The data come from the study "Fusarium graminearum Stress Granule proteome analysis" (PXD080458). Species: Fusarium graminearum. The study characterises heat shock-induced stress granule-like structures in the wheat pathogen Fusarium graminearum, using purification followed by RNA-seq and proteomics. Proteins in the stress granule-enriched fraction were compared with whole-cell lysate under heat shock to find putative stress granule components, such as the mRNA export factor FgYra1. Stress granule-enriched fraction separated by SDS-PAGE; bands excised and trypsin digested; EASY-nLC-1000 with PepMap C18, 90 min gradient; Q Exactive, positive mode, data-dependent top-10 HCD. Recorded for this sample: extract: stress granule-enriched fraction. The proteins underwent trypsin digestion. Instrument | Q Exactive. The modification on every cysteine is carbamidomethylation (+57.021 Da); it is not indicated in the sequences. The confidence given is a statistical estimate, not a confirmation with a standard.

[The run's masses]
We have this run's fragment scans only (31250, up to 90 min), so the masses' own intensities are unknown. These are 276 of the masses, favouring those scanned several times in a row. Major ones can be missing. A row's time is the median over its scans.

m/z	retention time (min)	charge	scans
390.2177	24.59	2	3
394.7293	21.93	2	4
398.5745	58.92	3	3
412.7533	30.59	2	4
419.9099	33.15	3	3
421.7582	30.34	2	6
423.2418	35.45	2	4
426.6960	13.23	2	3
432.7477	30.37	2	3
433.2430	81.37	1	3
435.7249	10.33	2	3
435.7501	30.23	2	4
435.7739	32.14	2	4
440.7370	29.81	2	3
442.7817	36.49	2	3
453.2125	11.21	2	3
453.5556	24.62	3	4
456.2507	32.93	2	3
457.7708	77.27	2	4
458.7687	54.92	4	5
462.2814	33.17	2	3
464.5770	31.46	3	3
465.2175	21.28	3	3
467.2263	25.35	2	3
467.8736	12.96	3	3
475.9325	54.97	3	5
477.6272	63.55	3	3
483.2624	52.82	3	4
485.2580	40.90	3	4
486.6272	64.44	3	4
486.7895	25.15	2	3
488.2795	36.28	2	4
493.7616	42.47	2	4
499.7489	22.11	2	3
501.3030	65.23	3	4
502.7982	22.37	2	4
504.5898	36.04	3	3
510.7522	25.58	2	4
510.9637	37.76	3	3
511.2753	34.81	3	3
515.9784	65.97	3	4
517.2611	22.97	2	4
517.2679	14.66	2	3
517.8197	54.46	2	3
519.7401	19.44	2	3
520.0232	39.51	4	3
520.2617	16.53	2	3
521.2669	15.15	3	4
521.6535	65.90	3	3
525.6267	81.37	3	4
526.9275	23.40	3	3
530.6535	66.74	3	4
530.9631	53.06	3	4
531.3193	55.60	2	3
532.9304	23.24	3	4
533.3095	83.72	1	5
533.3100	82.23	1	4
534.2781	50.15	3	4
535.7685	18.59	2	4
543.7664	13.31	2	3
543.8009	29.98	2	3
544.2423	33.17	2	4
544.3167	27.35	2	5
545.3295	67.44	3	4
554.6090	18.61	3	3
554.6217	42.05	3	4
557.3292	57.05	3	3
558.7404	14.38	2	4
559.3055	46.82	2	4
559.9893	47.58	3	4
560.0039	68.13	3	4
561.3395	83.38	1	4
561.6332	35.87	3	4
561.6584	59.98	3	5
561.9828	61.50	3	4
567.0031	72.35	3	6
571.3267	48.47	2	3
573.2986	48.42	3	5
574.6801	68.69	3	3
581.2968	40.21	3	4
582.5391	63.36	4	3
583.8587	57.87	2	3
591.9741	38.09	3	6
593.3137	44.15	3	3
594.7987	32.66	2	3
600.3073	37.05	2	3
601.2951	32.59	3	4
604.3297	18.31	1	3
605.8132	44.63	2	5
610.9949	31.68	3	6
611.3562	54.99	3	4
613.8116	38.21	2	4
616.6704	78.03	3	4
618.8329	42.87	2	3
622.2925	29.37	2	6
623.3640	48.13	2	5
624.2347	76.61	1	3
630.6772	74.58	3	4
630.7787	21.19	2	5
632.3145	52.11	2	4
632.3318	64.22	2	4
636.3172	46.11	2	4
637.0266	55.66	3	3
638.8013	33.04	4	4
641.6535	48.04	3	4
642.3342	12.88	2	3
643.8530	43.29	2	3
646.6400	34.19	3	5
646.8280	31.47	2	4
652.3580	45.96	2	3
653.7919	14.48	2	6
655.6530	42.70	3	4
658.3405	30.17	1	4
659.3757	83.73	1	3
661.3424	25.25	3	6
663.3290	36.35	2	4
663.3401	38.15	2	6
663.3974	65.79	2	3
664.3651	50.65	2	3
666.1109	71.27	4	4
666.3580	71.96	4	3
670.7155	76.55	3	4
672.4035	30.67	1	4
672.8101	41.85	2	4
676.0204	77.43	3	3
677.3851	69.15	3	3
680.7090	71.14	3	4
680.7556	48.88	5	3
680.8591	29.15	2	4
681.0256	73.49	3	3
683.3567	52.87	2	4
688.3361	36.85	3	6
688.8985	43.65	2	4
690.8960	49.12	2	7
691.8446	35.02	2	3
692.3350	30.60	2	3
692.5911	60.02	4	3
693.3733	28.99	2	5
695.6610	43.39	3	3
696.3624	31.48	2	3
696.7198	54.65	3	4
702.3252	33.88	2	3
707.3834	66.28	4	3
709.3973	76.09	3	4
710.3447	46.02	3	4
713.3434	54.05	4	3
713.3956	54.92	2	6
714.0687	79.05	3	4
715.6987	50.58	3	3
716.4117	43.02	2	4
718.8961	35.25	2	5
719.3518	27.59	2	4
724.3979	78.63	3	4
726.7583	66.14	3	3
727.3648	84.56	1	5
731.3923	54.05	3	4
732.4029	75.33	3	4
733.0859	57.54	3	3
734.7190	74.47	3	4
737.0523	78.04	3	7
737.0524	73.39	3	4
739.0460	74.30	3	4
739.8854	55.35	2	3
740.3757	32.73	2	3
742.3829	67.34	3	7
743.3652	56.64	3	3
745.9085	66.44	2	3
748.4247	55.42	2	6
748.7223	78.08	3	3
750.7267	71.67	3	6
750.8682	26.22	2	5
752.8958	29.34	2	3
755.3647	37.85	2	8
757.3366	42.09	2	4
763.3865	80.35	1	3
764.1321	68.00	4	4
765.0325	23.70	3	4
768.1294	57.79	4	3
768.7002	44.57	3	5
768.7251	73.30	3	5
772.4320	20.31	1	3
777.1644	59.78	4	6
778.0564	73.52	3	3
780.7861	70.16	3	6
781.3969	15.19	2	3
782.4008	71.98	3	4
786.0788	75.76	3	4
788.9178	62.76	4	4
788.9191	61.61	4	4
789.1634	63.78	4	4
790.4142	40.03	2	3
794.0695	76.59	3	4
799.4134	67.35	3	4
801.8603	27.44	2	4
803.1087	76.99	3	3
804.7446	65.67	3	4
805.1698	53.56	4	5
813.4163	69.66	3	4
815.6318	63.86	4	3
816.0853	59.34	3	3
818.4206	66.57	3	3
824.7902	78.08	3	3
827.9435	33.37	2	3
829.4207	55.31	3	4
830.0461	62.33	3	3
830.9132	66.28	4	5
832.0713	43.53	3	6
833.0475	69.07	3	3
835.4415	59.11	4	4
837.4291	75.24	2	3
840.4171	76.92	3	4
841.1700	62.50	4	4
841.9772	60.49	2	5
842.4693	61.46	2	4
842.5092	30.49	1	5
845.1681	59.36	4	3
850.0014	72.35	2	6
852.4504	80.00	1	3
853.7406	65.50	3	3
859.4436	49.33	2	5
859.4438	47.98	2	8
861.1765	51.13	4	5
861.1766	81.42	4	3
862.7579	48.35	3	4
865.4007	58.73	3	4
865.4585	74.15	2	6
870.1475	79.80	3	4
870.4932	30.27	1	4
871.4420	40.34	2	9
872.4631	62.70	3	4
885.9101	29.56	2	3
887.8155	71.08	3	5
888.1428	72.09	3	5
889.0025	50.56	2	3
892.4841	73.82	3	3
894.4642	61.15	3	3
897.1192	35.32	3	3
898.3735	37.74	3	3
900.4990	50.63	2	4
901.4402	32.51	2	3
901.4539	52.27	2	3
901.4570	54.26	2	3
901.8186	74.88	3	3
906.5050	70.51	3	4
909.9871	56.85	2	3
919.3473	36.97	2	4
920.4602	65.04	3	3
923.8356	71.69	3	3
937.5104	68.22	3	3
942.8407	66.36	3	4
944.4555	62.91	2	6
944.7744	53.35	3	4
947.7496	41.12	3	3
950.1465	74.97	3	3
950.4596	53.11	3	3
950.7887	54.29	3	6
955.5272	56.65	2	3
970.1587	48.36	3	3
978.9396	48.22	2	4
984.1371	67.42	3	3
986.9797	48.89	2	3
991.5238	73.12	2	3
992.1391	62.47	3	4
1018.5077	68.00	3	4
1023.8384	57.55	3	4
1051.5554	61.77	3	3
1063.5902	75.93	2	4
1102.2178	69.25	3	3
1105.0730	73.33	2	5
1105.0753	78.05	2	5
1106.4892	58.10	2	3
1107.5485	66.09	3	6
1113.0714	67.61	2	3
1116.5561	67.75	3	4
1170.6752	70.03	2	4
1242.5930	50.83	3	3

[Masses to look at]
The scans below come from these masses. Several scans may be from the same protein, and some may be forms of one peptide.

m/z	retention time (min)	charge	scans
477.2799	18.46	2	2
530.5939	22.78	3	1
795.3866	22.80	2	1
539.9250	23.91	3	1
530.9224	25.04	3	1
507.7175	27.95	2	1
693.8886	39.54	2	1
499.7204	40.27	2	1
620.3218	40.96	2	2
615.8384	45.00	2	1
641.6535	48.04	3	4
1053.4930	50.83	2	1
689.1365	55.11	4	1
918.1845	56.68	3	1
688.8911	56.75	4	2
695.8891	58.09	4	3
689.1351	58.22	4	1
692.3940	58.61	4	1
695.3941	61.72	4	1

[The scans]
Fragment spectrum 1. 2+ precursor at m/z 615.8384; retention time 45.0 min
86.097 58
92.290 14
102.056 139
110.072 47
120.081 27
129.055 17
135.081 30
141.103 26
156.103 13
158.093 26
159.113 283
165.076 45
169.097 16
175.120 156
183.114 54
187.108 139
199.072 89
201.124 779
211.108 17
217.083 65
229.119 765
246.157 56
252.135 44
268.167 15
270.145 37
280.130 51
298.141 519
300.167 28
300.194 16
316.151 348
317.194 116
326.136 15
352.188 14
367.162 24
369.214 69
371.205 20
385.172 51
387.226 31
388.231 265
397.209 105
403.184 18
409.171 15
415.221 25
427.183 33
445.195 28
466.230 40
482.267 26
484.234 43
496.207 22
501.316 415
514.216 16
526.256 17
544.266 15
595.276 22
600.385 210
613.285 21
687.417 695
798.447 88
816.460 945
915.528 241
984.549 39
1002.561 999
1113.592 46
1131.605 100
Best match: VESVESVLAAAR
Conf.: 99%
Other possibilities: none
Protein: biotin synthase (FGRAMPH1_01T00747, I1R9W4, Gibberella zeae)
Fragment ions: {"y1": 175.12, "y2": 246.16, "y3": 317.19, "y4": 388.23, "y5": 501.32, "y6": 600.39, "y7": 687.42, "y8": 816.46, "y9": 915.53, "y10": 1002.56, "y11": 1131.61, "b2": 229.12, "b3": 316.15, "b4": 415.22, "b5": 544.27, "y1-NH3": 158.09, "y3-NH3": 300.17, "y4-NH3": 371.21, "y8-H2O": 798.45, "y10-H2O": 984.55, "y11-H2O": 1113.59, "b2-H2O": 211.11, "b3-H2O": 298.14, "b4-H2O": 397.21, "b5-H2O": 526.26, "b6-H2O": 613.29, "a2": 201.12, "a4": 387.23, "SV-CO internal": 159.11, "SV-H2O internal": 169.10, "SV internal": 187.11, "ES-H2O internal": 199.07, "ES internal": 217.08, "SVL internal": 300.19, "SVES internal": 403.18, "ESVE internal": 445.20, "immonium L/I": 86.10, "immonium E": 102.06}

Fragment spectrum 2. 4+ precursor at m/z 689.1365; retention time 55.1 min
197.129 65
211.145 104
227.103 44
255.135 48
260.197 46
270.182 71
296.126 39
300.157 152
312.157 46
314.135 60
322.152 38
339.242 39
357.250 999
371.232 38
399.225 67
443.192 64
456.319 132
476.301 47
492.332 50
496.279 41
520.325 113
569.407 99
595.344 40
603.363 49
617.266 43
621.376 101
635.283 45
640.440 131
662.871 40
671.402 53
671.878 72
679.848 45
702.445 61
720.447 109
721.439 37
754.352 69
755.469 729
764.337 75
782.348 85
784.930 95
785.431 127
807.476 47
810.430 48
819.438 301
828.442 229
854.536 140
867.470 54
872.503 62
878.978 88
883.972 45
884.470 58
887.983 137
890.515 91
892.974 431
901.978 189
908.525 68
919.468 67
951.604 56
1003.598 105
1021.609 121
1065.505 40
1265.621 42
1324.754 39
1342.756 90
Best match: VGLLHTVSTLPSHPESFPVN[Deamidated]ALVPIK
Conf.: 99%
Other possibilities: none
Protein: biotin synthase (FGRAMPH1_01T00747, I1R9W4, Gibberella zeae)
Fragment ions: {"y2": 260.20, "y3": 357.25, "y4": 456.32, "y5": 569.41, "y6": 640.44, "y7": 755.47, "y8": 854.54, "y9++": 476.30, "b3": 270.18, "b5": 520.33, "b6": 621.38, "b7": 720.45, "b8": 807.48, "b9": 908.53, "b10": 1021.61, "b13": 1342.76, "b13++": 671.88, "b15++": 784.93, "b16++": 828.44, "b17++": 901.98, "y3-H2O": 339.24, "b6-H2O": 603.36, "b9-H2O": 890.52, "b10-H2O": 1003.60, "b13-H2O": 1324.75, "b13-H2O++": 662.87, "b16-H2O++": 819.44, "b17-H2O++": 892.97, "a5": 492.33, "PV internal": 197.13, "LP internal": 211.15, "PE internal": 227.10, "PES-H2O internal": 296.13, "N[Deamidated]AL internal": 300.16, "PVN[Deamidated] internal": 312.16, "PES internal": 314.14, "PSH internal": 322.15, "STLP internal": 399.23, "PVN[Deamidated]AL internal": 496.28, "PVN[Deamidated]ALV internal": 595.34, "PSHPES internal": 635.28, "b15++ iso1": 785.43}

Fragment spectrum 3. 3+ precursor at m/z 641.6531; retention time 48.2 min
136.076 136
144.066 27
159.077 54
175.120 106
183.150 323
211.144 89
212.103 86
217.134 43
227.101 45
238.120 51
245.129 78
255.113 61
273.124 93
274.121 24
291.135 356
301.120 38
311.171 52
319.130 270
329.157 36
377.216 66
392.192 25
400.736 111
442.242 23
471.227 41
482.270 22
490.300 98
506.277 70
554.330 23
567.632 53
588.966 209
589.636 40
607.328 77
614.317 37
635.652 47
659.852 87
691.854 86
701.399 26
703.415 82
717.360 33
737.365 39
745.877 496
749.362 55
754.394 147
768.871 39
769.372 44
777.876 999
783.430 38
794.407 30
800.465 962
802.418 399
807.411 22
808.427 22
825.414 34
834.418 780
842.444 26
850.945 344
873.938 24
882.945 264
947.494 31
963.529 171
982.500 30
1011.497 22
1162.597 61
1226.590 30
Best match: GTPLGDRPM[Oxidation]VEFTSMLR
Conf.: 99%
Other possibilities: none
Protein: biotin synthase (FGRAMPH1_01T00747, I1R9W4, Gibberella zeae)
Fragment ions: {"y1": 175.12, "y4": 506.28, "y5": 607.33, "y6": 754.39, "y8": 982.50, "y10": 1226.59, "y11++": 691.85, "y12++": 749.36, "y13++": 777.88, "y14++": 834.42, "y15++": 882.95, "y15+++": 588.97, "b2": 159.08, "b8": 794.41, "b9++": 471.23, "y4-NH3++": 245.13, "y6-NH3": 737.37, "y10-CH4SO": 1162.60, "y11-CH4SO++": 659.85, "y13-CH4SO++": 745.88, "y13-H2O++": 768.87, "y13-NH3++": 769.37, "y14-CH4SO++": 802.42, "y14-H2O++": 825.41, "y15-CH4SO++": 850.95, "y15-H2O++": 873.94, "b3-H2O": 238.12, "precursor-H2O+++": 635.65, "GDR internal": 329.16, "LGDR internal": 442.24}

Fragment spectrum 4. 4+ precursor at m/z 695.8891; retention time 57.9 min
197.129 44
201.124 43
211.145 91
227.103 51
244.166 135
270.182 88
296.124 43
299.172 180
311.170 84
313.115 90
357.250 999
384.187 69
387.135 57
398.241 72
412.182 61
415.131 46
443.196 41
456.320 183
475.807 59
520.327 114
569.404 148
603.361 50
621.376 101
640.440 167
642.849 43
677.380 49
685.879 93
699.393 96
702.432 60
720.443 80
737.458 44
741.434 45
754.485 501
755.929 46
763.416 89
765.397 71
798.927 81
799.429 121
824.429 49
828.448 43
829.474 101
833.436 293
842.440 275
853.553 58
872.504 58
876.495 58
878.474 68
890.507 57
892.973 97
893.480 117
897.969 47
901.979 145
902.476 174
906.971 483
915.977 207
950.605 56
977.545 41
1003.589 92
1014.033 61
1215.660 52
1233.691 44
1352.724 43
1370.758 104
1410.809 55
Compared with scan 2, this peptide measures about 27.01 Da heavier. The peaks in common include that scan's b3, b5, b6, b7, y3, y4, y5 and y6.
Best match: VGLLHTVSTLPS[Formyl]HPESFPVNALVPIK
Conf.: 85%
Other possibilities: none
Protein: biotin synthase (FGRAMPH1_01T00747, I1R9W4, Gibberella zeae)
Fragment ions: {"y3": 357.25, "y4": 456.32, "y5": 569.40, "y6": 640.44, "y7": 754.49, "y8": 853.55, "y9": 950.61, "y9++": 475.81, "y13": 1410.81, "b3": 270.18, "b5": 520.33, "b6": 621.38, "b7": 720.44, "b12": 1233.69, "b13": 1370.76, "b13++": 685.88, "b15++": 798.93, "b16++": 842.44, "b17++": 915.98, "b19++": 1014.03, "y7-NH3": 737.46, "b6-H2O": 603.36, "b7-H2O": 702.43, "b9-H2O": 890.51, "b10-H2O": 1003.59, "b13-H2O": 1352.72, "b16-H2O++": 833.44, "b17-H2O++": 906.97, "PV internal": 197.13, "TV internal": 201.12, "LP internal": 211.15, "PE internal": 227.10, "NAL internal": 299.17, "PVN internal": 311.17, "VNAL internal": 398.24, "b15++ iso1": 799.43}

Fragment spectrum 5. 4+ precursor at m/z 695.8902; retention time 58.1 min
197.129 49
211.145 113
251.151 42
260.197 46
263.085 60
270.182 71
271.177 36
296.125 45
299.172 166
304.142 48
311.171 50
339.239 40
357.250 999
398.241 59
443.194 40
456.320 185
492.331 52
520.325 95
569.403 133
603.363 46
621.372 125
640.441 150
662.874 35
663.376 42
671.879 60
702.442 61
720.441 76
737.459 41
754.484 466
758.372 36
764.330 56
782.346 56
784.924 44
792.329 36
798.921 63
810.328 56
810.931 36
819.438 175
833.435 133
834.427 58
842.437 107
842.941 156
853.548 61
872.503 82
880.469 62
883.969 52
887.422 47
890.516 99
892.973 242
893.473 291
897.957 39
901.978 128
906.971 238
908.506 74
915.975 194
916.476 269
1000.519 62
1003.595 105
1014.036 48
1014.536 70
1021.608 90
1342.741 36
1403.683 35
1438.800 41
Same precursor as scan 4 and at about the same time. A modification may sit on another residue here, which would move the fragments between the two sites. Recurring here: that scan's b17++, b19++, y3, y4, y5, y6, y7 and y8.
Best match: VGLLHTVSTLPSHPES[Formyl]FPVNALVPIK
Conf.: 85%
Other possibilities: none
Protein: biotin synthase (FGRAMPH1_01T00747, I1R9W4, Gibberella zeae)
Fragment ions: {"y2": 260.20, "y3": 357.25, "y4": 456.32, "y5": 569.40, "y6": 640.44, "y7": 754.48, "y8": 853.55, "y13": 1438.80, "y16++": 880.47, "b3": 270.18, "b5": 520.33, "b6": 621.37, "b7": 720.44, "b10": 1021.61, "b13": 1342.74, "b13++": 671.88, "b15++": 784.92, "b16++": 842.44, "b17++": 915.98, "b19++": 1014.04, "y3-H2O": 339.24, "y7-NH3": 737.46, "b6-H2O": 603.36, "b9-H2O": 890.52, "b10-H2O": 1003.60, "b13-H2O++": 662.87, "b16-H2O++": 833.44, "b17-H2O++": 906.97, "a5": 492.33, "PV internal": 197.13, "LP internal": 211.15, "LH internal": 251.15, "NAL internal": 299.17, "PVN internal": 311.17, "VNAL internal": 398.24, "b13-H2O++ iso1": 663.38, "b16++ iso1": 842.94, "b17++ iso1": 916.48, "b19++ iso1": 1014.54}

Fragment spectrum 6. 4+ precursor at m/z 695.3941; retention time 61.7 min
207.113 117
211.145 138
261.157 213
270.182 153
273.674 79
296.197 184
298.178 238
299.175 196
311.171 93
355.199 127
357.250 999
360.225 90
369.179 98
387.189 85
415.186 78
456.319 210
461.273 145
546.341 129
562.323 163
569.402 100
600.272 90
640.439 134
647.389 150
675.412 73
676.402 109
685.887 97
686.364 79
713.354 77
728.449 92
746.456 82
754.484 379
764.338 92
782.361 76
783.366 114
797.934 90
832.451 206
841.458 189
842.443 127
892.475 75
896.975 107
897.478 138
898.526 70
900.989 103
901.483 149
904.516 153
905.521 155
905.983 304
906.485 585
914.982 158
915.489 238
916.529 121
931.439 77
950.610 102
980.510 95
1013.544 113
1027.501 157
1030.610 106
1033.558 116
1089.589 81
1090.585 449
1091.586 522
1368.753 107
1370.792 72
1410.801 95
Relative to scan 4, this peptide measures about 1.98 Da lighter. The peaks in common include scan 4's y3, y4, y5, y6, y7, y9 and y13. Moved by the same mass, divided by the ion's charge: that scan's b13 to 1368.75, b15++ to 797.93, b16++ to 841.46, b17++ to 914.98.
Best match: [Delta:H(2)C(2)]-VGLLHTVSTLPSHPESFPVNALVPIK
Conf.: 85%
Other possibilities: none
Protein: biotin synthase (FGRAMPH1_01T00747, I1R9W4, Gibberella zeae)
Fragment ions: {"y3": 357.25, "y4": 456.32, "y5": 569.40, "y6": 640.44, "y7": 754.48, "y9": 950.61, "y13": 1410.80, "b3": 296.20, "b5": 546.34, "b5++": 273.67, "b6": 647.39, "b7": 746.46, "b13": 1368.75, "b15++": 797.93, "b16++": 841.46, "b17++": 914.98, "b7-H2O": 728.45, "b9-H2O": 916.53, "b16-H2O++": 832.45, "b17-H2O++": 905.98, "LPS internal": 298.18, "PVN internal": 311.17, "b17-H2O++ iso1": 906.49, "b17++ iso1": 915.49}

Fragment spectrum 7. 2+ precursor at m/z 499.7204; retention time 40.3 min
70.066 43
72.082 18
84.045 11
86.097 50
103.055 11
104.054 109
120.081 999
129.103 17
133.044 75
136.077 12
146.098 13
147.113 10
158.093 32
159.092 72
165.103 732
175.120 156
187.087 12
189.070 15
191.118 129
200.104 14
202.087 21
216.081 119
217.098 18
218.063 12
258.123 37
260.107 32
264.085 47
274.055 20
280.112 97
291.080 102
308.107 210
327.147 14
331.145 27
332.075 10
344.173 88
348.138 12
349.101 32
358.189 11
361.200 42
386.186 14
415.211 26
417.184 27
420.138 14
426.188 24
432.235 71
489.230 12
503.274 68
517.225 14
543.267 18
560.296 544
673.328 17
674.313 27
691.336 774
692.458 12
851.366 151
Best match: FCMGAAWR
Conf.: 99%
Other possibilities: none
Protein: biotin synthase (FGRAMPH1_01T00747, I1R9W4, Gibberella zeae)
Fragment ions: {"y1": 175.12, "y2": 361.20, "y3": 432.24, "y4": 503.27, "y5": 560.30, "y6": 691.34, "y7": 851.37, "y7++": 426.19, "b2": 308.11, "y1-NH3": 158.09, "y2-NH3": 344.17, "y3-NH3": 415.21, "y5-NH3": 543.27, "y6-NH3": 674.31, "a2": 280.11, "MG internal": 189.07, "GAA internal": 200.10, "AW internal": 258.12, "MGA internal": 260.11, "MGAA internal": 331.15, "CMG internal": 349.10, "GAAW internal": 386.19, "CMGA internal": 420.14, "immonium M": 104.05, "immonium F": 120.08, "immonium C(cam)": 133.04, "immonium W": 159.09}

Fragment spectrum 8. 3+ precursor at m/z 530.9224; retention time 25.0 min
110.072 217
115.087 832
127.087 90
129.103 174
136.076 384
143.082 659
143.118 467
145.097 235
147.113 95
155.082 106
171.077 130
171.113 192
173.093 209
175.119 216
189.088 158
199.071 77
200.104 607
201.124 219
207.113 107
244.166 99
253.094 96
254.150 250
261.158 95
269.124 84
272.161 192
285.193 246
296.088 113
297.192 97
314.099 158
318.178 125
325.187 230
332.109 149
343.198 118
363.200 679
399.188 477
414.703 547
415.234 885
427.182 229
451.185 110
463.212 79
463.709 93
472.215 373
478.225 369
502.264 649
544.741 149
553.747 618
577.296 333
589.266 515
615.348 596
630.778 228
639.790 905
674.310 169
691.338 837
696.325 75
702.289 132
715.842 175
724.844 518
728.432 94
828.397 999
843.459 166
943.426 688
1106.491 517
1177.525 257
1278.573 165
Best match: AAGLTAYN[Deamidated]HNVDTSR
Conf.: 99%
Other possibilities: none
Protein: biotin synthase (FGRAMPH1_01T00747, I1R9W4, Gibberella zeae)
Fragment ions: {"y1": 175.12, "y3": 363.20, "y4": 478.23, "y5": 577.30, "y6": 691.34, "y7": 828.40, "y7++": 414.70, "y8": 943.43, "y8++": 472.22, "y9": 1106.49, "y9++": 553.75, "y10": 1177.53, "y10++": 589.27, "y11": 1278.57, "y11++": 639.79, "y13++": 724.84, "b2": 143.08, "b3": 200.10, "y6-NH3": 674.31, "y8-H2O++": 463.21, "y9-H2O++": 544.74, "y13-H2O++": 715.84, "a2": 115.09, "GL-CO internal": 143.12, "TA-CO internal": 145.10, "TA-H2O internal": 155.08, "TS-H2O internal": 171.08, "GL internal": 171.11, "TA internal": 173.09, "TS internal": 189.09, "N[Deamidated]H internal": 253.09, "GLT-H2O internal": 254.15, "GLT internal": 272.16, "AGLT internal": 343.20, "TAYN[Deamidated] internal": 451.19, "immonium H": 110.07, "immonium Y": 136.08}

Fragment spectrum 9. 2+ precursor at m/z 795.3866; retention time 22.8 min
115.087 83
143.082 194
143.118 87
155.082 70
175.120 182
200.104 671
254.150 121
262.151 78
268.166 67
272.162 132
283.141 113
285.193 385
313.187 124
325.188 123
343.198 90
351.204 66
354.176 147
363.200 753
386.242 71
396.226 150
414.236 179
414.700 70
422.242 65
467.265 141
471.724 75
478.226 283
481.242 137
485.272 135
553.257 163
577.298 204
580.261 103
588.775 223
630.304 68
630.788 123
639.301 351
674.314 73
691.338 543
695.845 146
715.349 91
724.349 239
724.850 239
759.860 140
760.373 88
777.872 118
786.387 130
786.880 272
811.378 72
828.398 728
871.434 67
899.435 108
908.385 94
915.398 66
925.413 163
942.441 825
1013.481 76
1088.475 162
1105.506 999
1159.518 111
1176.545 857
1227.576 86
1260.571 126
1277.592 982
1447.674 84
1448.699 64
Relative to scan 8, this peptide measures about 0.99 Da lighter. Recurring here: that scan's b3, y1, y3, y4, y5, y6, y7 and y7++. Moved by the same mass, divided by the ion's charge: scan 8's y8 to 942.44, y8++ to 471.72, y9 to 1105.51, y9++ to 553.26, y10 to 1176.55.
Best match: AAGLTAYNHNVDTSR
Conf.: 99%
Other possibilities: none
Protein: biotin synthase (FGRAMPH1_01T00747, I1R9W4, Gibberella zeae)
Fragment ions: {"y1": 175.12, "y2": 262.15, "y3": 363.20, "y4": 478.23, "y5": 577.30, "y6": 691.34, "y7": 828.40, "y7++": 414.70, "y8": 942.44, "y8++": 471.72, "y9": 1105.51, "y9++": 553.26, "y10": 1176.55, "y10++": 588.78, "y11": 1277.59, "y11++": 639.30, "y12++": 695.85, "y13++": 724.35, "b2": 143.08, "b3": 200.10, "b4": 313.19, "b5": 414.24, "b6": 485.27, "b9": 899.44, "b10": 1013.48, "b12": 1227.58, "y6-NH3": 674.31, "y7-NH3": 811.38, "y8-NH3": 925.41, "y9-NH3": 1088.48, "y10-NH3": 1159.52, "y10-NH3++": 580.26, "y11-NH3": 1260.57, "y11-NH3++": 630.79, "y13-H2O++": 715.35, "b5-H2O": 396.23, "b6-H2O": 467.27, "a2": 115.09, "a4": 285.19, "a5": 386.24, "precursor-H2O++": 786.39, "precursor-NH3++": 786.88, "GLT-H2O internal": 254.15, "GLT internal": 272.16, "AGLT internal": 343.20, "y13++ iso1": 724.85}

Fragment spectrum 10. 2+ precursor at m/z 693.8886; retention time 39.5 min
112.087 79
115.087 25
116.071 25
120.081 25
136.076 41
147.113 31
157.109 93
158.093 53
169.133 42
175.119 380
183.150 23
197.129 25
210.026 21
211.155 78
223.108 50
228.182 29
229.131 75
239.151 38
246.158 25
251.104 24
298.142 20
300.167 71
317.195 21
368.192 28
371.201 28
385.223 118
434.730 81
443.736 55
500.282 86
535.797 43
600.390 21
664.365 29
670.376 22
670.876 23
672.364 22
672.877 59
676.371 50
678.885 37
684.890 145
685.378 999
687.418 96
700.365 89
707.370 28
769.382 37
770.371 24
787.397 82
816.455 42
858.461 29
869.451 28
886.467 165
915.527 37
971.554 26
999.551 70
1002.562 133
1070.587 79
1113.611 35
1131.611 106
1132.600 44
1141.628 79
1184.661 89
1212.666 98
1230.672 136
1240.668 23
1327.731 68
Against scan 1, the neutral mass is about 156.10 Da heavier. Shared peaks include scan 1's y2, y3, y6, y7, y8, y9, y10 and y11. Moved by the same mass: scan 1's b2 to 385.22 (b3 here), b5 to 700.37 (b6 here).
Best match: RVESVESVLAAAR
Conf.: 99%
Other possibilities: none
Protein: biotin synthase (FGRAMPH1_01T00747, I1R9W4, Gibberella zeae)
Fragment ions: {"y1": 175.12, "y2": 246.16, "y3": 317.20, "y6": 600.39, "y7": 687.42, "y8": 816.46, "y9": 915.53, "y10": 1002.56, "y11": 1131.61, "y12": 1230.67, "b3": 385.22, "b6": 700.37, "b7": 787.40, "b8": 886.47, "b8++": 443.74, "b9": 999.55, "b9++": 500.28, "b10": 1070.59, "b10++": 535.80, "b11": 1141.63, "b12": 1212.67, "y1-H2O": 157.11, "y1-NH3": 158.09, "y2-NH3": 229.13, "y3-NH3": 300.17, "y4-NH3": 371.20, "y11-H2O": 1113.61, "b2-NH3": 239.15, "b3-NH3": 368.19, "b7-H2O": 769.38, "b7-NH3": 770.37, "b8-NH3": 869.45, "b8-H2O++": 434.73, "a2": 228.18, "a9": 971.55, "a12": 1184.66, "precursor-H2O++": 684.89, "precursor-NH3++": 685.38, "immonium R-NH3": 112.09}

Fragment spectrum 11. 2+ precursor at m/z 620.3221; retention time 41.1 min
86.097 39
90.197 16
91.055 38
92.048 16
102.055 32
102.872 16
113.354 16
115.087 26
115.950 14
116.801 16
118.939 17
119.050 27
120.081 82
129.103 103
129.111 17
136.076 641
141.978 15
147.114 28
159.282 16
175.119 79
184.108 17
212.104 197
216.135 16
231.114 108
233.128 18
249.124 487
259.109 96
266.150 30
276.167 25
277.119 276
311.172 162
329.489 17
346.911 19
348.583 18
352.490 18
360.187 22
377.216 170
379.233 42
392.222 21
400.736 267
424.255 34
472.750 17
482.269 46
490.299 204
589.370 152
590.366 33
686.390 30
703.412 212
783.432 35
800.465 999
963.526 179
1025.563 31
Best match: EFYPNVITTR
Conf.: 99%
Other possibilities: none
Protein: biotin synthase (FGRAMPH1_01T00747, I1R9W4, Gibberella zeae)
Fragment ions: {"y1": 175.12, "y2": 276.17, "y3": 377.22, "y4": 490.30, "y5": 589.37, "y6": 703.41, "y7": 800.47, "y7++": 400.74, "y8": 963.53, "y8++": 482.27, "b2": 277.12, "y3-NH3": 360.19, "y6-NH3": 686.39, "y7-NH3": 783.43, "y7-NH3++": 392.22, "b2-H2O": 259.11, "a1": 102.06, "a2": 249.12, "PN-CO internal": 184.11, "PN internal": 212.10, "PNV internal": 311.17, "PNVI internal": 424.26, "immonium L/I": 86.10, "immonium F": 120.08, "immonium Y": 136.08}

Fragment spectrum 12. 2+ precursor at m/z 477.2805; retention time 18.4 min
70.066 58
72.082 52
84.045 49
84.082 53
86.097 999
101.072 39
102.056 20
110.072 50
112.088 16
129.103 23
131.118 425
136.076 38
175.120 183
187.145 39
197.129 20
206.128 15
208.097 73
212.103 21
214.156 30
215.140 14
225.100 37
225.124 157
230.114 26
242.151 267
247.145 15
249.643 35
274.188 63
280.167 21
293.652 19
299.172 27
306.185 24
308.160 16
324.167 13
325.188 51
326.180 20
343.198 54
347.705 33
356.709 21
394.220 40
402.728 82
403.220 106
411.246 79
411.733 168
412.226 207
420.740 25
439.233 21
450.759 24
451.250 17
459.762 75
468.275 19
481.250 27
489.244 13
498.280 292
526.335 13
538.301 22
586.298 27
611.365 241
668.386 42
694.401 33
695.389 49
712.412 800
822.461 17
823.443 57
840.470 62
Best match: LQTLSHVR
Conf.: 99%
Other possibilities: none
Protein: biotin synthase (FGRAMPH1_01T00747, I1R9W4, Gibberella zeae)
Fragment ions: {"y1": 175.12, "y2": 274.19, "y3": 411.25, "y4": 498.28, "y4++": 249.64, "y5": 611.37, "y5++": 306.19, "y6": 712.41, "y6++": 356.71, "y7": 840.47, "y7++": 420.74, "b2": 242.15, "b3": 343.20, "y3-NH3": 394.22, "y4-NH3": 481.25, "y6-H2O": 694.40, "y6-NH3": 695.39, "y6-H2O++": 347.71, "y7-H2O": 822.46, "y7-NH3": 823.44, "y7-H2O++": 411.73, "y7-NH3++": 412.23, "b2-NH3": 225.12, "b3-H2O": 325.19, "a2": 214.16, "precursor-H2O++": 468.28, "TL-CO internal": 187.15, "TL-H2O internal": 197.13, "QT-H2O internal": 212.10, "TL internal": 215.14, "SH internal": 225.10, "QT internal": 230.11, "SHV internal": 324.17, "TLSH internal": 439.23, "immonium V": 72.08, "immonium Q-NH3": 84.05, "immonium L/I": 86.10, "immonium Q": 101.07, "immonium H": 110.07, "immonium R-NH3": 112.09}

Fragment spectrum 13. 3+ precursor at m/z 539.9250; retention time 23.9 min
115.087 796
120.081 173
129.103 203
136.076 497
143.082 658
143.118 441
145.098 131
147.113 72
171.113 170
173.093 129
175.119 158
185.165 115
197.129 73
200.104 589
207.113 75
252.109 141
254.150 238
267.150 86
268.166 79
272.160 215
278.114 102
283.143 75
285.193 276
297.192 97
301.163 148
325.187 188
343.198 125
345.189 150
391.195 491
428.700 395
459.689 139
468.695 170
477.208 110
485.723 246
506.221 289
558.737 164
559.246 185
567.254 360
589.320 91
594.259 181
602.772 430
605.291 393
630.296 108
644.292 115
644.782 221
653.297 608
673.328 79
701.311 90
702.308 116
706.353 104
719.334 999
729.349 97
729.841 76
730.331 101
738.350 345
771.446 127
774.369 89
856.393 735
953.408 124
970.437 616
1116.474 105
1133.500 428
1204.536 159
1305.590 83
Compared with scan 9, this peptide measures about 27.99 Da heavier. Shared peaks include that scan's b2, b3 and y1. Shifted by that mass: that scan's y3 to 391.20, y4 to 506.22, y5 to 605.29, y6 to 719.33, y7 to 856.39.
Best match: AAGLTAYNHNVDTS[Formyl]R
Conf.: 65%
Other possibilities: AAGLTAYNHNVDT[Formyl]SR (20%)
The site of the modification is ambiguous.
Protein: biotin synthase (FGRAMPH1_01T00747, I1R9W4, Gibberella zeae)
Fragment ions (first sequence): {"y1": 175.12, "y3": 391.20, "y4": 506.22, "y5": 605.29, "y6": 719.33, "y7": 856.39, "y7++": 428.70, "y8": 970.44, "y8++": 485.72, "y9": 1133.50, "y9++": 567.25, "y10": 1204.54, "y10++": 602.77, "y11": 1305.59, "y11++": 653.30, "y13++": 738.35, "b2": 143.08, "b3": 200.10, "y6-NH3": 702.31, "y8-NH3": 953.41, "y8-NH3++": 477.21, "y9-NH3": 1116.47, "y9-NH3++": 558.74, "y10-NH3++": 594.26, "y11-H2O++": 644.29, "y11-NH3++": 644.78, "y13-H2O++": 729.35, "y13-NH3++": 729.84, "a2": 115.09, "GL-CO internal": 143.12, "TA-CO internal": 145.10, "GL internal": 171.11, "TA internal": 173.09, "NH internal": 252.11, "GLT-H2O internal": 254.15, "GLT internal": 272.16, "YN internal": 278.11, "AGLT internal": 343.20, "immonium Y": 136.08}

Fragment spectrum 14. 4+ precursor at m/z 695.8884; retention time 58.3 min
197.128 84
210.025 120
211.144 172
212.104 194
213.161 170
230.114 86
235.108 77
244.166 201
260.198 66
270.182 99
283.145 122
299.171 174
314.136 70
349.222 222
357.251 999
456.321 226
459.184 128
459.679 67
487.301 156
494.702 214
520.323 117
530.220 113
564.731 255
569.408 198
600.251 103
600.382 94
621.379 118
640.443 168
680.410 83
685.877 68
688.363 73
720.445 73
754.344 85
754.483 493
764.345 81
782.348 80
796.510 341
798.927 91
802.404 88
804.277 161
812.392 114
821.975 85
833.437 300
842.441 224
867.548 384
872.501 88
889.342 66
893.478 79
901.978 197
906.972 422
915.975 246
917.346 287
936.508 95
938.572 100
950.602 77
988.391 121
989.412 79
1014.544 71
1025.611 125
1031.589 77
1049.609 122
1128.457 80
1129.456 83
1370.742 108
Same precursor as scan 4 and at about the same time. A modification may sit on another residue here, which would move the fragments between the two sites. Recurring here: that scan's b16++, b17++, y3, y4, y5, y6, y7 and y9.
Best match: VGLLHTVS[Formyl]TLPSHPESFPVNALVPIK
Conf.: 65%
Other possibilities: VGLLHTVST[Formyl]LPSHPESFPVNALVPIK (25%)
The site of the modification is ambiguous.
Protein: biotin synthase (FGRAMPH1_01T00747, I1R9W4, Gibberella zeae)
Fragment ions (first sequence): {"y2": 260.20, "y3": 357.25, "y4": 456.32, "y5": 569.41, "y6": 640.44, "y7": 754.48, "y9": 950.60, "b3": 270.18, "b5": 520.32, "b6": 621.38, "b7": 720.45, "b9": 936.51, "b10": 1049.61, "b13": 1370.74, "b13++": 685.88, "b15++": 798.93, "b16++": 842.44, "b17++": 915.98, "b10-H2O": 1031.59, "b16-H2O++": 833.44, "b17-H2O++": 906.97, "PV internal": 197.13, "LP internal": 211.14, "LV internal": 213.16, "SF internal": 235.11, "NAL internal": 299.17, "PES internal": 314.14}

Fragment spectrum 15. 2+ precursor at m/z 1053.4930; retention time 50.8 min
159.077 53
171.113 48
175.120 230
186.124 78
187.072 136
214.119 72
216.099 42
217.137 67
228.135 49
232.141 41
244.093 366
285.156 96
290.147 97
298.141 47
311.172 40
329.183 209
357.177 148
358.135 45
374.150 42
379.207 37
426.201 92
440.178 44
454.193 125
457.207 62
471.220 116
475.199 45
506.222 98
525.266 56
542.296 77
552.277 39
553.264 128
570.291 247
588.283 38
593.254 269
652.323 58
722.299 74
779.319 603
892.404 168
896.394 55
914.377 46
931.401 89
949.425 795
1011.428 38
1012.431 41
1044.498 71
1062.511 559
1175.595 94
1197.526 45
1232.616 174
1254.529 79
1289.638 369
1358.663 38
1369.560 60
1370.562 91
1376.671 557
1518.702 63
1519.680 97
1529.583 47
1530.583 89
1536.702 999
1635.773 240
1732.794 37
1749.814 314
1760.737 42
Best match: DAGINVCSGGILGLGESSEDR
Conf.: 99%
Other possibilities: none
Protein: biotin synthase (FGRAMPH1_01T00747, I1R9W4, Gibberella zeae)
Fragment ions: {"y1": 175.12, "y2": 290.15, "y4": 506.22, "y5": 593.25, "y6": 722.30, "y7": 779.32, "y8": 892.40, "y9": 949.43, "y10": 1062.51, "y11": 1175.60, "y12": 1232.62, "y13": 1289.64, "y14": 1376.67, "y15": 1536.70, "y16": 1635.77, "y17": 1749.81, "b2": 187.07, "b3": 244.09, "b4": 357.18, "b5": 471.22, "b6": 570.29, "b10": 931.40, "y14-H2O": 1358.66, "y15-H2O": 1518.70, "y15-NH3": 1519.68, "y17-NH3": 1732.79, "b5-NH3": 454.19, "b6-H2O": 552.28, "b6-NH3": 553.26, "b10-NH3": 914.38, "a2": 159.08, "a3": 216.10, "a4": 329.18, "a6": 542.30, "GI internal": 171.11, "NV-CO internal": 186.12, "NV internal": 214.12, "IN internal": 228.14, "GIN internal": 285.16, "NVC internal": 374.15}

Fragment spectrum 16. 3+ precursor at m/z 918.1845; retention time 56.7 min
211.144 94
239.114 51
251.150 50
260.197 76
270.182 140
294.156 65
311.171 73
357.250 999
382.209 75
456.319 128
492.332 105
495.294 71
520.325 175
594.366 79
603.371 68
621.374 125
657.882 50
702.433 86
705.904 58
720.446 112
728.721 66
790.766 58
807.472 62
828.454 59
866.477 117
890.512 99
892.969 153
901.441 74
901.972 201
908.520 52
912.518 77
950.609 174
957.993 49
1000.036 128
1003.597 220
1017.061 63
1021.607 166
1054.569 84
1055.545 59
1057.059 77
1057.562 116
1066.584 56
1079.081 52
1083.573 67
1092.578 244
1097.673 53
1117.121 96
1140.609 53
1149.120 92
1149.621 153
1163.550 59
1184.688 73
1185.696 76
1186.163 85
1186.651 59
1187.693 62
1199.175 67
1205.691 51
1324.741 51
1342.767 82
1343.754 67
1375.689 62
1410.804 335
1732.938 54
Relative to scan 2, the neutral mass is about 0.99 Da lighter. The peaks in common include scan 2's b7, b8, b9, b10, b17++, y2, y3 and y4.
Best match: VGLLHTVSTLPSHPESFPVNALVPIK
Conf.: 99%
Other possibilities: none
Protein: biotin synthase (FGRAMPH1_01T00747, I1R9W4, Gibberella zeae)
Fragment ions: {"y2": 260.20, "y3": 357.25, "y4": 456.32, "y9": 950.61, "y10": 1097.67, "y13": 1410.80, "y13++": 705.90, "y16++": 866.48, "y19++": 1017.06, "y20++": 1066.58, "y21++": 1117.12, "b3": 270.18, "b5": 520.33, "b6": 621.37, "b7": 720.45, "b8": 807.47, "b9": 908.52, "b10": 1021.61, "b12": 1205.69, "b17++": 901.97, "b19++": 1000.04, "b20++": 1057.06, "b21++": 1092.58, "b22++": 1149.12, "b7-H2O": 702.43, "b9-H2O": 890.51, "b10-H2O": 1003.60, "b13-H2O": 1324.74, "b17-H2O++": 892.97, "b21-H2O++": 1083.57, "b22-NH3++": 1140.61, "a5": 492.33, "precursor-NH3+++": 912.52, "LP internal": 211.14, "HT internal": 239.11, "LH internal": 251.15, "PVN internal": 311.17, "PVNA internal": 382.21, "PVNAL internal": 495.29, "PVNALV internal": 594.37, "b20++ iso1": 1057.56, "b22++ iso1": 1149.62}

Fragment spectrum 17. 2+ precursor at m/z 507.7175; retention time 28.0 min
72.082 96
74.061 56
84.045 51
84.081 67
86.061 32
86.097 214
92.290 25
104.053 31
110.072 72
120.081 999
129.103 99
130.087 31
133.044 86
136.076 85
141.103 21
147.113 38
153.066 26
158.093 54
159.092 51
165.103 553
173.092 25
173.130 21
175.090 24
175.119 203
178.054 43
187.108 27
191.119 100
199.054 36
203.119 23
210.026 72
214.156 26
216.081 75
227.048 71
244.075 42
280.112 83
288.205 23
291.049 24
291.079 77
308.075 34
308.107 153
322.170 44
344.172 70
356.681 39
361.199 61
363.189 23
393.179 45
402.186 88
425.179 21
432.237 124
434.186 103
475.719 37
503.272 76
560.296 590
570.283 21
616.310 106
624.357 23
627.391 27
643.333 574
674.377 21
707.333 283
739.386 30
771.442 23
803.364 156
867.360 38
Against scan 7, the neutral mass is about 15.99 Da heavier. Recurring here: that scan's b2, y1, y2, y3, y4 and y5. Moved by the same mass, divided by the ion's charge: scan 7's y6 to 707.33, y7 to 867.36, y7++ to 434.19.
Best match: FCM[Oxidation]GAAWR
Conf.: 99%
Other possibilities: none
Protein: biotin synthase (FGRAMPH1_01T00747, I1R9W4, Gibberella zeae)
Fragment ions: {"y1": 175.12, "y2": 361.20, "y3": 432.24, "y4": 503.27, "y5": 560.30, "y6": 707.33, "y7": 867.36, "y7++": 434.19, "b2": 308.11, "y1-NH3": 158.09, "y2-NH3": 344.17, "y6-CH4SO": 643.33, "y7-CH4SO": 803.36, "y7-CH4SO++": 402.19, "a2": 280.11, "precursor-CH4SO++": 475.72, "CM[Oxidation] internal": 308.08, "immonium M": 104.05, "immonium F": 120.08, "immonium C(cam)": 133.04, "immonium W": 159.09}

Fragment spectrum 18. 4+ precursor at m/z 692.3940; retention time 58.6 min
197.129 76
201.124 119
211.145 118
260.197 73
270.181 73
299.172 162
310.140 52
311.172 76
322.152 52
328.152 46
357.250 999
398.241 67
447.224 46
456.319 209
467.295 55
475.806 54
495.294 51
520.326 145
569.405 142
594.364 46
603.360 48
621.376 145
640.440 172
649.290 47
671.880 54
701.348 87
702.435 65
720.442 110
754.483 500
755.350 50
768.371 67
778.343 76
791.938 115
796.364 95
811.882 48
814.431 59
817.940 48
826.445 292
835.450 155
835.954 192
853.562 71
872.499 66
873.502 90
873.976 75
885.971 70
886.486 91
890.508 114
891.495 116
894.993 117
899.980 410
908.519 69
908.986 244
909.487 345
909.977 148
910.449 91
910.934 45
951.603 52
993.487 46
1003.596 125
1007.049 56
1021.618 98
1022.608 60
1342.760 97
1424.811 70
Relative to scan 16, this peptide measures about 14.02 Da heavier. Shared peaks include scan 16's b5, b6, b7, b9, b10, y2, y3 and y4. Shifted by that mass, divided by the ion's charge: scan 16's b17++ to 908.99, b19++ to 1007.05, y13 to 1424.81.
Best match: VGLLHTVSTLPSHPE[Methyl]SFPVNALVPIK
Conf.: 85%
Other possibilities: none
Protein: biotin synthase (FGRAMPH1_01T00747, I1R9W4, Gibberella zeae)
Fragment ions: {"y2": 260.20, "y3": 357.25, "y4": 456.32, "y5": 569.41, "y6": 640.44, "y7": 754.48, "y8": 853.56, "y9++": 475.81, "y13": 1424.81, "b3": 270.18, "b5": 520.33, "b6": 621.38, "b7": 720.44, "b9": 908.52, "b10": 1021.62, "b13": 1342.76, "b13++": 671.88, "b15++": 791.94, "b16++": 835.45, "b17++": 908.99, "b19++": 1007.05, "y9-NH3++": 467.30, "b7-H2O": 702.44, "b9-H2O": 890.51, "b10-H2O": 1003.60, "b16-H2O++": 826.45, "b17-H2O++": 899.98, "PV internal": 197.13, "TV internal": 201.12, "LP internal": 211.15, "NAL internal": 299.17, "PE[Methyl]S-H2O internal": 310.14, "PVN internal": 311.17, "PSH internal": 322.15, "PE[Methyl]S internal": 328.15, "VNAL internal": 398.24, "PVNAL internal": 495.29, "PVNALV internal": 594.36, "b16++ iso1": 835.95, "b17++ iso1": 909.49}

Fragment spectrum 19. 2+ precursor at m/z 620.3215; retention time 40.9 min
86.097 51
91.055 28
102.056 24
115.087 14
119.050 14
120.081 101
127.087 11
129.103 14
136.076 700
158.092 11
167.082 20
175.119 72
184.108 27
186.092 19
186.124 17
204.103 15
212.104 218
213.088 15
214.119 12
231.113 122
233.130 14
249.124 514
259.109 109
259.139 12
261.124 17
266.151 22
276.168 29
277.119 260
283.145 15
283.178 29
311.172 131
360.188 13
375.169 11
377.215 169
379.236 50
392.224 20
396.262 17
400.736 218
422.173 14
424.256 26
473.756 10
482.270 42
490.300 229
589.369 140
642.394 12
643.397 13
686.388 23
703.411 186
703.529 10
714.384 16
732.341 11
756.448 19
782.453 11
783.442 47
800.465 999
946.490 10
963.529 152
The same precursor as scan 11 and at about the same time. Recurring here: that scan's y3, y4, y5, y6, y7, y7++, y8 and y8++.
Best match: EFYPNVITTR
Conf.: 99%
Other possibilities: none
Protein: biotin synthase (FGRAMPH1_01T00747, I1R9W4, Gibberella zeae)
Fragment ions: {"y1": 175.12, "y2": 276.17, "y3": 377.22, "y4": 490.30, "y5": 589.37, "y6": 703.41, "y7": 800.47, "y7++": 400.74, "y8": 963.53, "y8++": 482.27, "b2": 277.12, "y1-NH3": 158.09, "y2-NH3": 259.14, "y3-NH3": 360.19, "y6-NH3": 686.39, "y7-H2O": 782.45, "y7-NH3": 783.44, "y7-NH3++": 392.22, "y8-NH3++": 473.76, "b2-H2O": 259.11, "b3-H2O": 422.17, "b6-H2O": 732.34, "a1": 102.06, "a2": 249.12, "PN-CO internal": 184.11, "NV-CO internal": 186.12, "PN internal": 212.10, "NV internal": 214.12, "YP-CO internal": 233.13, "YP internal": 261.12, "PNV internal": 311.17, "YPN internal": 375.17, "PNVI internal": 424.26, "immonium L/I": 86.10, "immonium F": 120.08, "immonium Y": 136.08}

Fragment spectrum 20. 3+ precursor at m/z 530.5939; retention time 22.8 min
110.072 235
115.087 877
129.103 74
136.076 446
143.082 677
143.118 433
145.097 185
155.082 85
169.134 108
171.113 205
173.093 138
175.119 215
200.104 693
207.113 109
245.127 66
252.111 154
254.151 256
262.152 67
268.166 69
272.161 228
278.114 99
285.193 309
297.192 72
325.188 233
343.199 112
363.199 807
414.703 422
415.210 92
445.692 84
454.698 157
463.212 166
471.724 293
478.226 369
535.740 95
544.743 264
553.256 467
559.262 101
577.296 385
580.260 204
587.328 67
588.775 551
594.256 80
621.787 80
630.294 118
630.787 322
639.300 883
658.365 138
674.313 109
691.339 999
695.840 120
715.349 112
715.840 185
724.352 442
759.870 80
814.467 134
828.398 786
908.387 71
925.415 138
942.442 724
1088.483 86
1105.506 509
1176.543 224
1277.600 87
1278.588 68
The same neutral mass as scan 9, at another charge and at about the same time. Shared peaks include scan 9's y9, y9++, y10, y10++, y11, y11++, y12++ and y13++.
Best match: AAGLTAYNHNVDTSR
Conf.: 99%
Other possibilities: none
Protein: biotin synthase (FGRAMPH1_01T00747, I1R9W4, Gibberella zeae)
Fragment ions: {"y1": 175.12, "y2": 262.15, "y3": 363.20, "y4": 478.23, "y5": 577.30, "y6": 691.34, "y7": 828.40, "y7++": 414.70, "y8": 942.44, "y8++": 471.72, "y9": 1105.51, "y9++": 553.26, "y10": 1176.54, "y10++": 588.78, "y11": 1277.60, "y11++": 639.30, "y12++": 695.84, "y13++": 724.35, "y14++": 759.87, "b2": 143.08, "b3": 200.10, "y2-NH3": 245.13, "y6-NH3": 674.31, "y8-NH3": 925.42, "y8-NH3++": 463.21, "y9-NH3": 1088.48, "y9-NH3++": 544.74, "y10-NH3++": 580.26, "y11-H2O++": 630.29, "y11-NH3++": 630.79, "y13-H2O++": 715.35, "y13-NH3++": 715.84, "a2": 115.09, "GL-CO internal": 143.12, "TA-CO internal": 145.10, "TA-H2O internal": 155.08, "GL internal": 171.11, "TA internal": 173.09, "NH internal": 252.11, "GLT-H2O internal": 254.15, "GLT internal": 272.16, "YN internal": 278.11, "AGLT internal": 343.20, "immonium H": 110.07, "immonium Y": 136.08}

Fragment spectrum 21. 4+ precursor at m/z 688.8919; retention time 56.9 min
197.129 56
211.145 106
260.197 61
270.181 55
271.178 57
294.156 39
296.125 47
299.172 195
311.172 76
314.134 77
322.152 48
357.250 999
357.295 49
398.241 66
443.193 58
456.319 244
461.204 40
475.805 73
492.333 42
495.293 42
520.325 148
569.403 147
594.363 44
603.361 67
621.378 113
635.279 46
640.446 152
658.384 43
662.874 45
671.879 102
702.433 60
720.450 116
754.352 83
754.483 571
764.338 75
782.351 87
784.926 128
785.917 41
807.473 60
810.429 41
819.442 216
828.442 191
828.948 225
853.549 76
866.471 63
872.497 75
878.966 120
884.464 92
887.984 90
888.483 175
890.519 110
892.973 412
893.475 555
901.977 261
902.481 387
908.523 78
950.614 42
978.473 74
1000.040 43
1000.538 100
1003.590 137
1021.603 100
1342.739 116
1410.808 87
Same neutral mass as scan 16, at another charge and at about the same time. Recurring here: scan 16's b10, b17++, b19++, y2, y3, y4, y13 and y16++.
Best match: VGLLHTVSTLPSHPESFPVNALVPIK
Conf.: 99%
Other possibilities: none
Protein: biotin synthase (FGRAMPH1_01T00747, I1R9W4, Gibberella zeae)
Fragment ions: {"y2": 260.20, "y3": 357.25, "y4": 456.32, "y5": 569.40, "y6": 640.45, "y7": 754.48, "y8": 853.55, "y9++": 475.81, "y13": 1410.81, "y16++": 866.47, "b3": 270.18, "b5": 520.33, "b6": 621.38, "b8": 807.47, "b9": 908.52, "b10": 1021.60, "b13": 1342.74, "b13++": 671.88, "b15++": 784.93, "b16++": 828.44, "b17++": 901.98, "b19++": 1000.04, "b6-H2O": 603.36, "b7-H2O": 702.43, "b9-H2O": 890.52, "b10-H2O": 1003.59, "b13-H2O++": 662.87, "b16-H2O++": 819.44, "b17-H2O++": 892.97, "a5": 492.33, "PV internal": 197.13, "LP internal": 211.15, "PES-H2O internal": 296.13, "NAL internal": 299.17, "PVN internal": 311.17, "PES internal": 314.13, "PSH internal": 322.15, "VNAL internal": 398.24, "PESF internal": 461.20, "PVNAL internal": 495.29, "PVNALV internal": 594.36, "PSHPES internal": 635.28, "b16++ iso1": 828.95, "b17-H2O++ iso1": 893.48, "b17++ iso1": 902.48, "b19++ iso1": 1000.54}

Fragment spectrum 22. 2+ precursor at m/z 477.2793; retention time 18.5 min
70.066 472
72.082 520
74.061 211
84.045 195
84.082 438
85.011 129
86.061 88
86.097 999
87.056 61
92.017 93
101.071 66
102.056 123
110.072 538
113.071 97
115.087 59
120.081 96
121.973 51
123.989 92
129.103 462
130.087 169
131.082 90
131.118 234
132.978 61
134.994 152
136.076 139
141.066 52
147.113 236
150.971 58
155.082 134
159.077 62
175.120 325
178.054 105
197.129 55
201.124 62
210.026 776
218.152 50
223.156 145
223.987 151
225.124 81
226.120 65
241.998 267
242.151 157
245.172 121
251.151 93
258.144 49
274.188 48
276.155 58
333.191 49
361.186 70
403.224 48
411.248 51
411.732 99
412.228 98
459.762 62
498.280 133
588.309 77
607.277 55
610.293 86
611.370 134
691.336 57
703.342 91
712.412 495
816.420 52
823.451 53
Same precursor as scan 12 and at about the same time. Recurring here: that scan's b2, y1, y2, y3, y4, y5 and y6.
Best match: LQTLSHVR
Conf.: 99%
Other possibilities: none
Protein: biotin synthase (FGRAMPH1_01T00747, I1R9W4, Gibberella zeae)
Fragment ions: {"y1": 175.12, "y2": 274.19, "y3": 411.25, "y4": 498.28, "y5": 611.37, "y6": 712.41, "b2": 242.15, "y7-NH3": 823.45, "y7-H2O++": 411.73, "y7-NH3++": 412.23, "b2-NH3": 225.12, "immonium V": 72.08, "immonium T": 74.06, "immonium Q-NH3": 84.05, "immonium L/I": 86.10, "immonium Q": 101.07, "immonium H": 110.07}

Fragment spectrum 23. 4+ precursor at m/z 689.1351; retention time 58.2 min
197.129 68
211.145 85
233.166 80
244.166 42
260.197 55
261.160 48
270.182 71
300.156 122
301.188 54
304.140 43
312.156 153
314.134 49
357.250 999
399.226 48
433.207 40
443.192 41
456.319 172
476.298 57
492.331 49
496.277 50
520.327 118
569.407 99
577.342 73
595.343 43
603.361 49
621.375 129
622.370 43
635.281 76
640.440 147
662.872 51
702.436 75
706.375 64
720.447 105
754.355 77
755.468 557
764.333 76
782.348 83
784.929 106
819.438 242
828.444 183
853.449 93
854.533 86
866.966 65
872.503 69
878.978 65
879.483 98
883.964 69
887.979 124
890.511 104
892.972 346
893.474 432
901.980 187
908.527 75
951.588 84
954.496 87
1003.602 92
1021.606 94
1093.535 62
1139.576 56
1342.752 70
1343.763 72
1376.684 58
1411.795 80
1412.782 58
Same precursor as scan 2, but 3 min later. Recurring here: scan 2's y2, y3, y4, y5, y6, y7, y8 and y9++.
Best match: VGLLHTVSTLPSHPESFPVN[Deamidated]ALVPIK
Conf.: 99%
Other possibilities: none
Protein: biotin synthase (FGRAMPH1_01T00747, I1R9W4, Gibberella zeae)
Fragment ions: {"y2": 260.20, "y3": 357.25, "y4": 456.32, "y5": 569.41, "y6": 640.44, "y7": 755.47, "y8": 854.53, "y9": 951.59, "y9++": 476.30, "y13": 1411.80, "y16++": 866.97, "b3": 270.18, "b5": 520.33, "b6": 621.38, "b7": 720.45, "b9": 908.53, "b10": 1021.61, "b13": 1342.75, "b15++": 784.93, "b16++": 828.44, "b17++": 901.98, "b6-H2O": 603.36, "b7-H2O": 702.44, "b9-H2O": 890.51, "b10-H2O": 1003.60, "b13-H2O++": 662.87, "b16-H2O++": 819.44, "b17-H2O++": 892.97, "a5": 492.33, "PV internal": 197.13, "LP internal": 211.15, "N[Deamidated]AL internal": 300.16, "PVN[Deamidated] internal": 312.16, "PES internal": 314.13, "STLP internal": 399.23, "PVN[Deamidated]AL internal": 496.28, "PVN[Deamidated]ALV internal": 595.34, "PSHPES internal": 635.28, "b17-H2O++ iso1": 893.47, "b13 iso1": 1343.76}

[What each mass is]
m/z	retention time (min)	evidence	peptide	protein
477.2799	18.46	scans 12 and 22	LQTLSHVR	biotin synthase (I1R9W4)
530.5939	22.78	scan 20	AAGLTAYNHNVDTSR	biotin synthase (I1R9W4)
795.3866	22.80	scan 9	AAGLTAYNHNVDTSR	biotin synthase (I1R9W4)
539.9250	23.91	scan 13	AAGLTAYNHNVDTS[Formyl]R (site uncertain)	biotin synthase (I1R9W4)
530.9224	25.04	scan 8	AAGLTAYN[Deamidated]HNVDTSR	biotin synthase (I1R9W4)
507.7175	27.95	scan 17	FCM[Oxidation]GAAWR	biotin synthase (I1R9W4)
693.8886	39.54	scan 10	RVESVESVLAAAR	biotin synthase (I1R9W4)
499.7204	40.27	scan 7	FCMGAAWR	biotin synthase (I1R9W4)
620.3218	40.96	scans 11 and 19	EFYPNVITTR	biotin synthase (I1R9W4)
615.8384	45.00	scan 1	VESVESVLAAAR	biotin synthase (I1R9W4)
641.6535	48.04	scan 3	GTPLGDRPM[Oxidation]VEFTSMLR	biotin synthase (I1R9W4)
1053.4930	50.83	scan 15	DAGINVCSGGILGLGESSEDR	biotin synthase (I1R9W4)
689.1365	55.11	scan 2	VGLLHTVSTLPSHPESFPVN[Deamidated]ALVPIK	biotin synthase (I1R9W4)
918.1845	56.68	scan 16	VGLLHTVSTLPSHPESFPVNALVPIK	biotin synthase (I1R9W4)
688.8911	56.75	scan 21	VGLLHTVSTLPSHPESFPVNALVPIK	biotin synthase (I1R9W4)
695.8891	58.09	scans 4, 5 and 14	VGLLHTVSTLPSHPES[Formyl]FPVNALVPIK	biotin synthase (I1R9W4)
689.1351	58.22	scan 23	VGLLHTVSTLPSHPESFPVN[Deamidated]ALVPIK	biotin synthase (I1R9W4)
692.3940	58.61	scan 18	VGLLHTVSTLPSHPE[Methyl]SFPVNALVPIK	biotin synthase (I1R9W4)
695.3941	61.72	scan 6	[Delta:H(2)C(2)]-VGLLHTVSTLPSHPESFPVNALVPIK	biotin synthase (I1R9W4)

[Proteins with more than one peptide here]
- Scans 1, 2, 3, 4, 5, 6, 7, 8, 9, 10, 11, 12, 13, 14, 15, 16, 17, 18, 19, 20, 21, 22 and 23: 9 peptides of biotin synthase (FGRAMPH1_01T00747, I1R9W4, Gibberella zeae). These scans cover residues 153-165, 175-182, 225-249 and 255-326 of its 410 residues.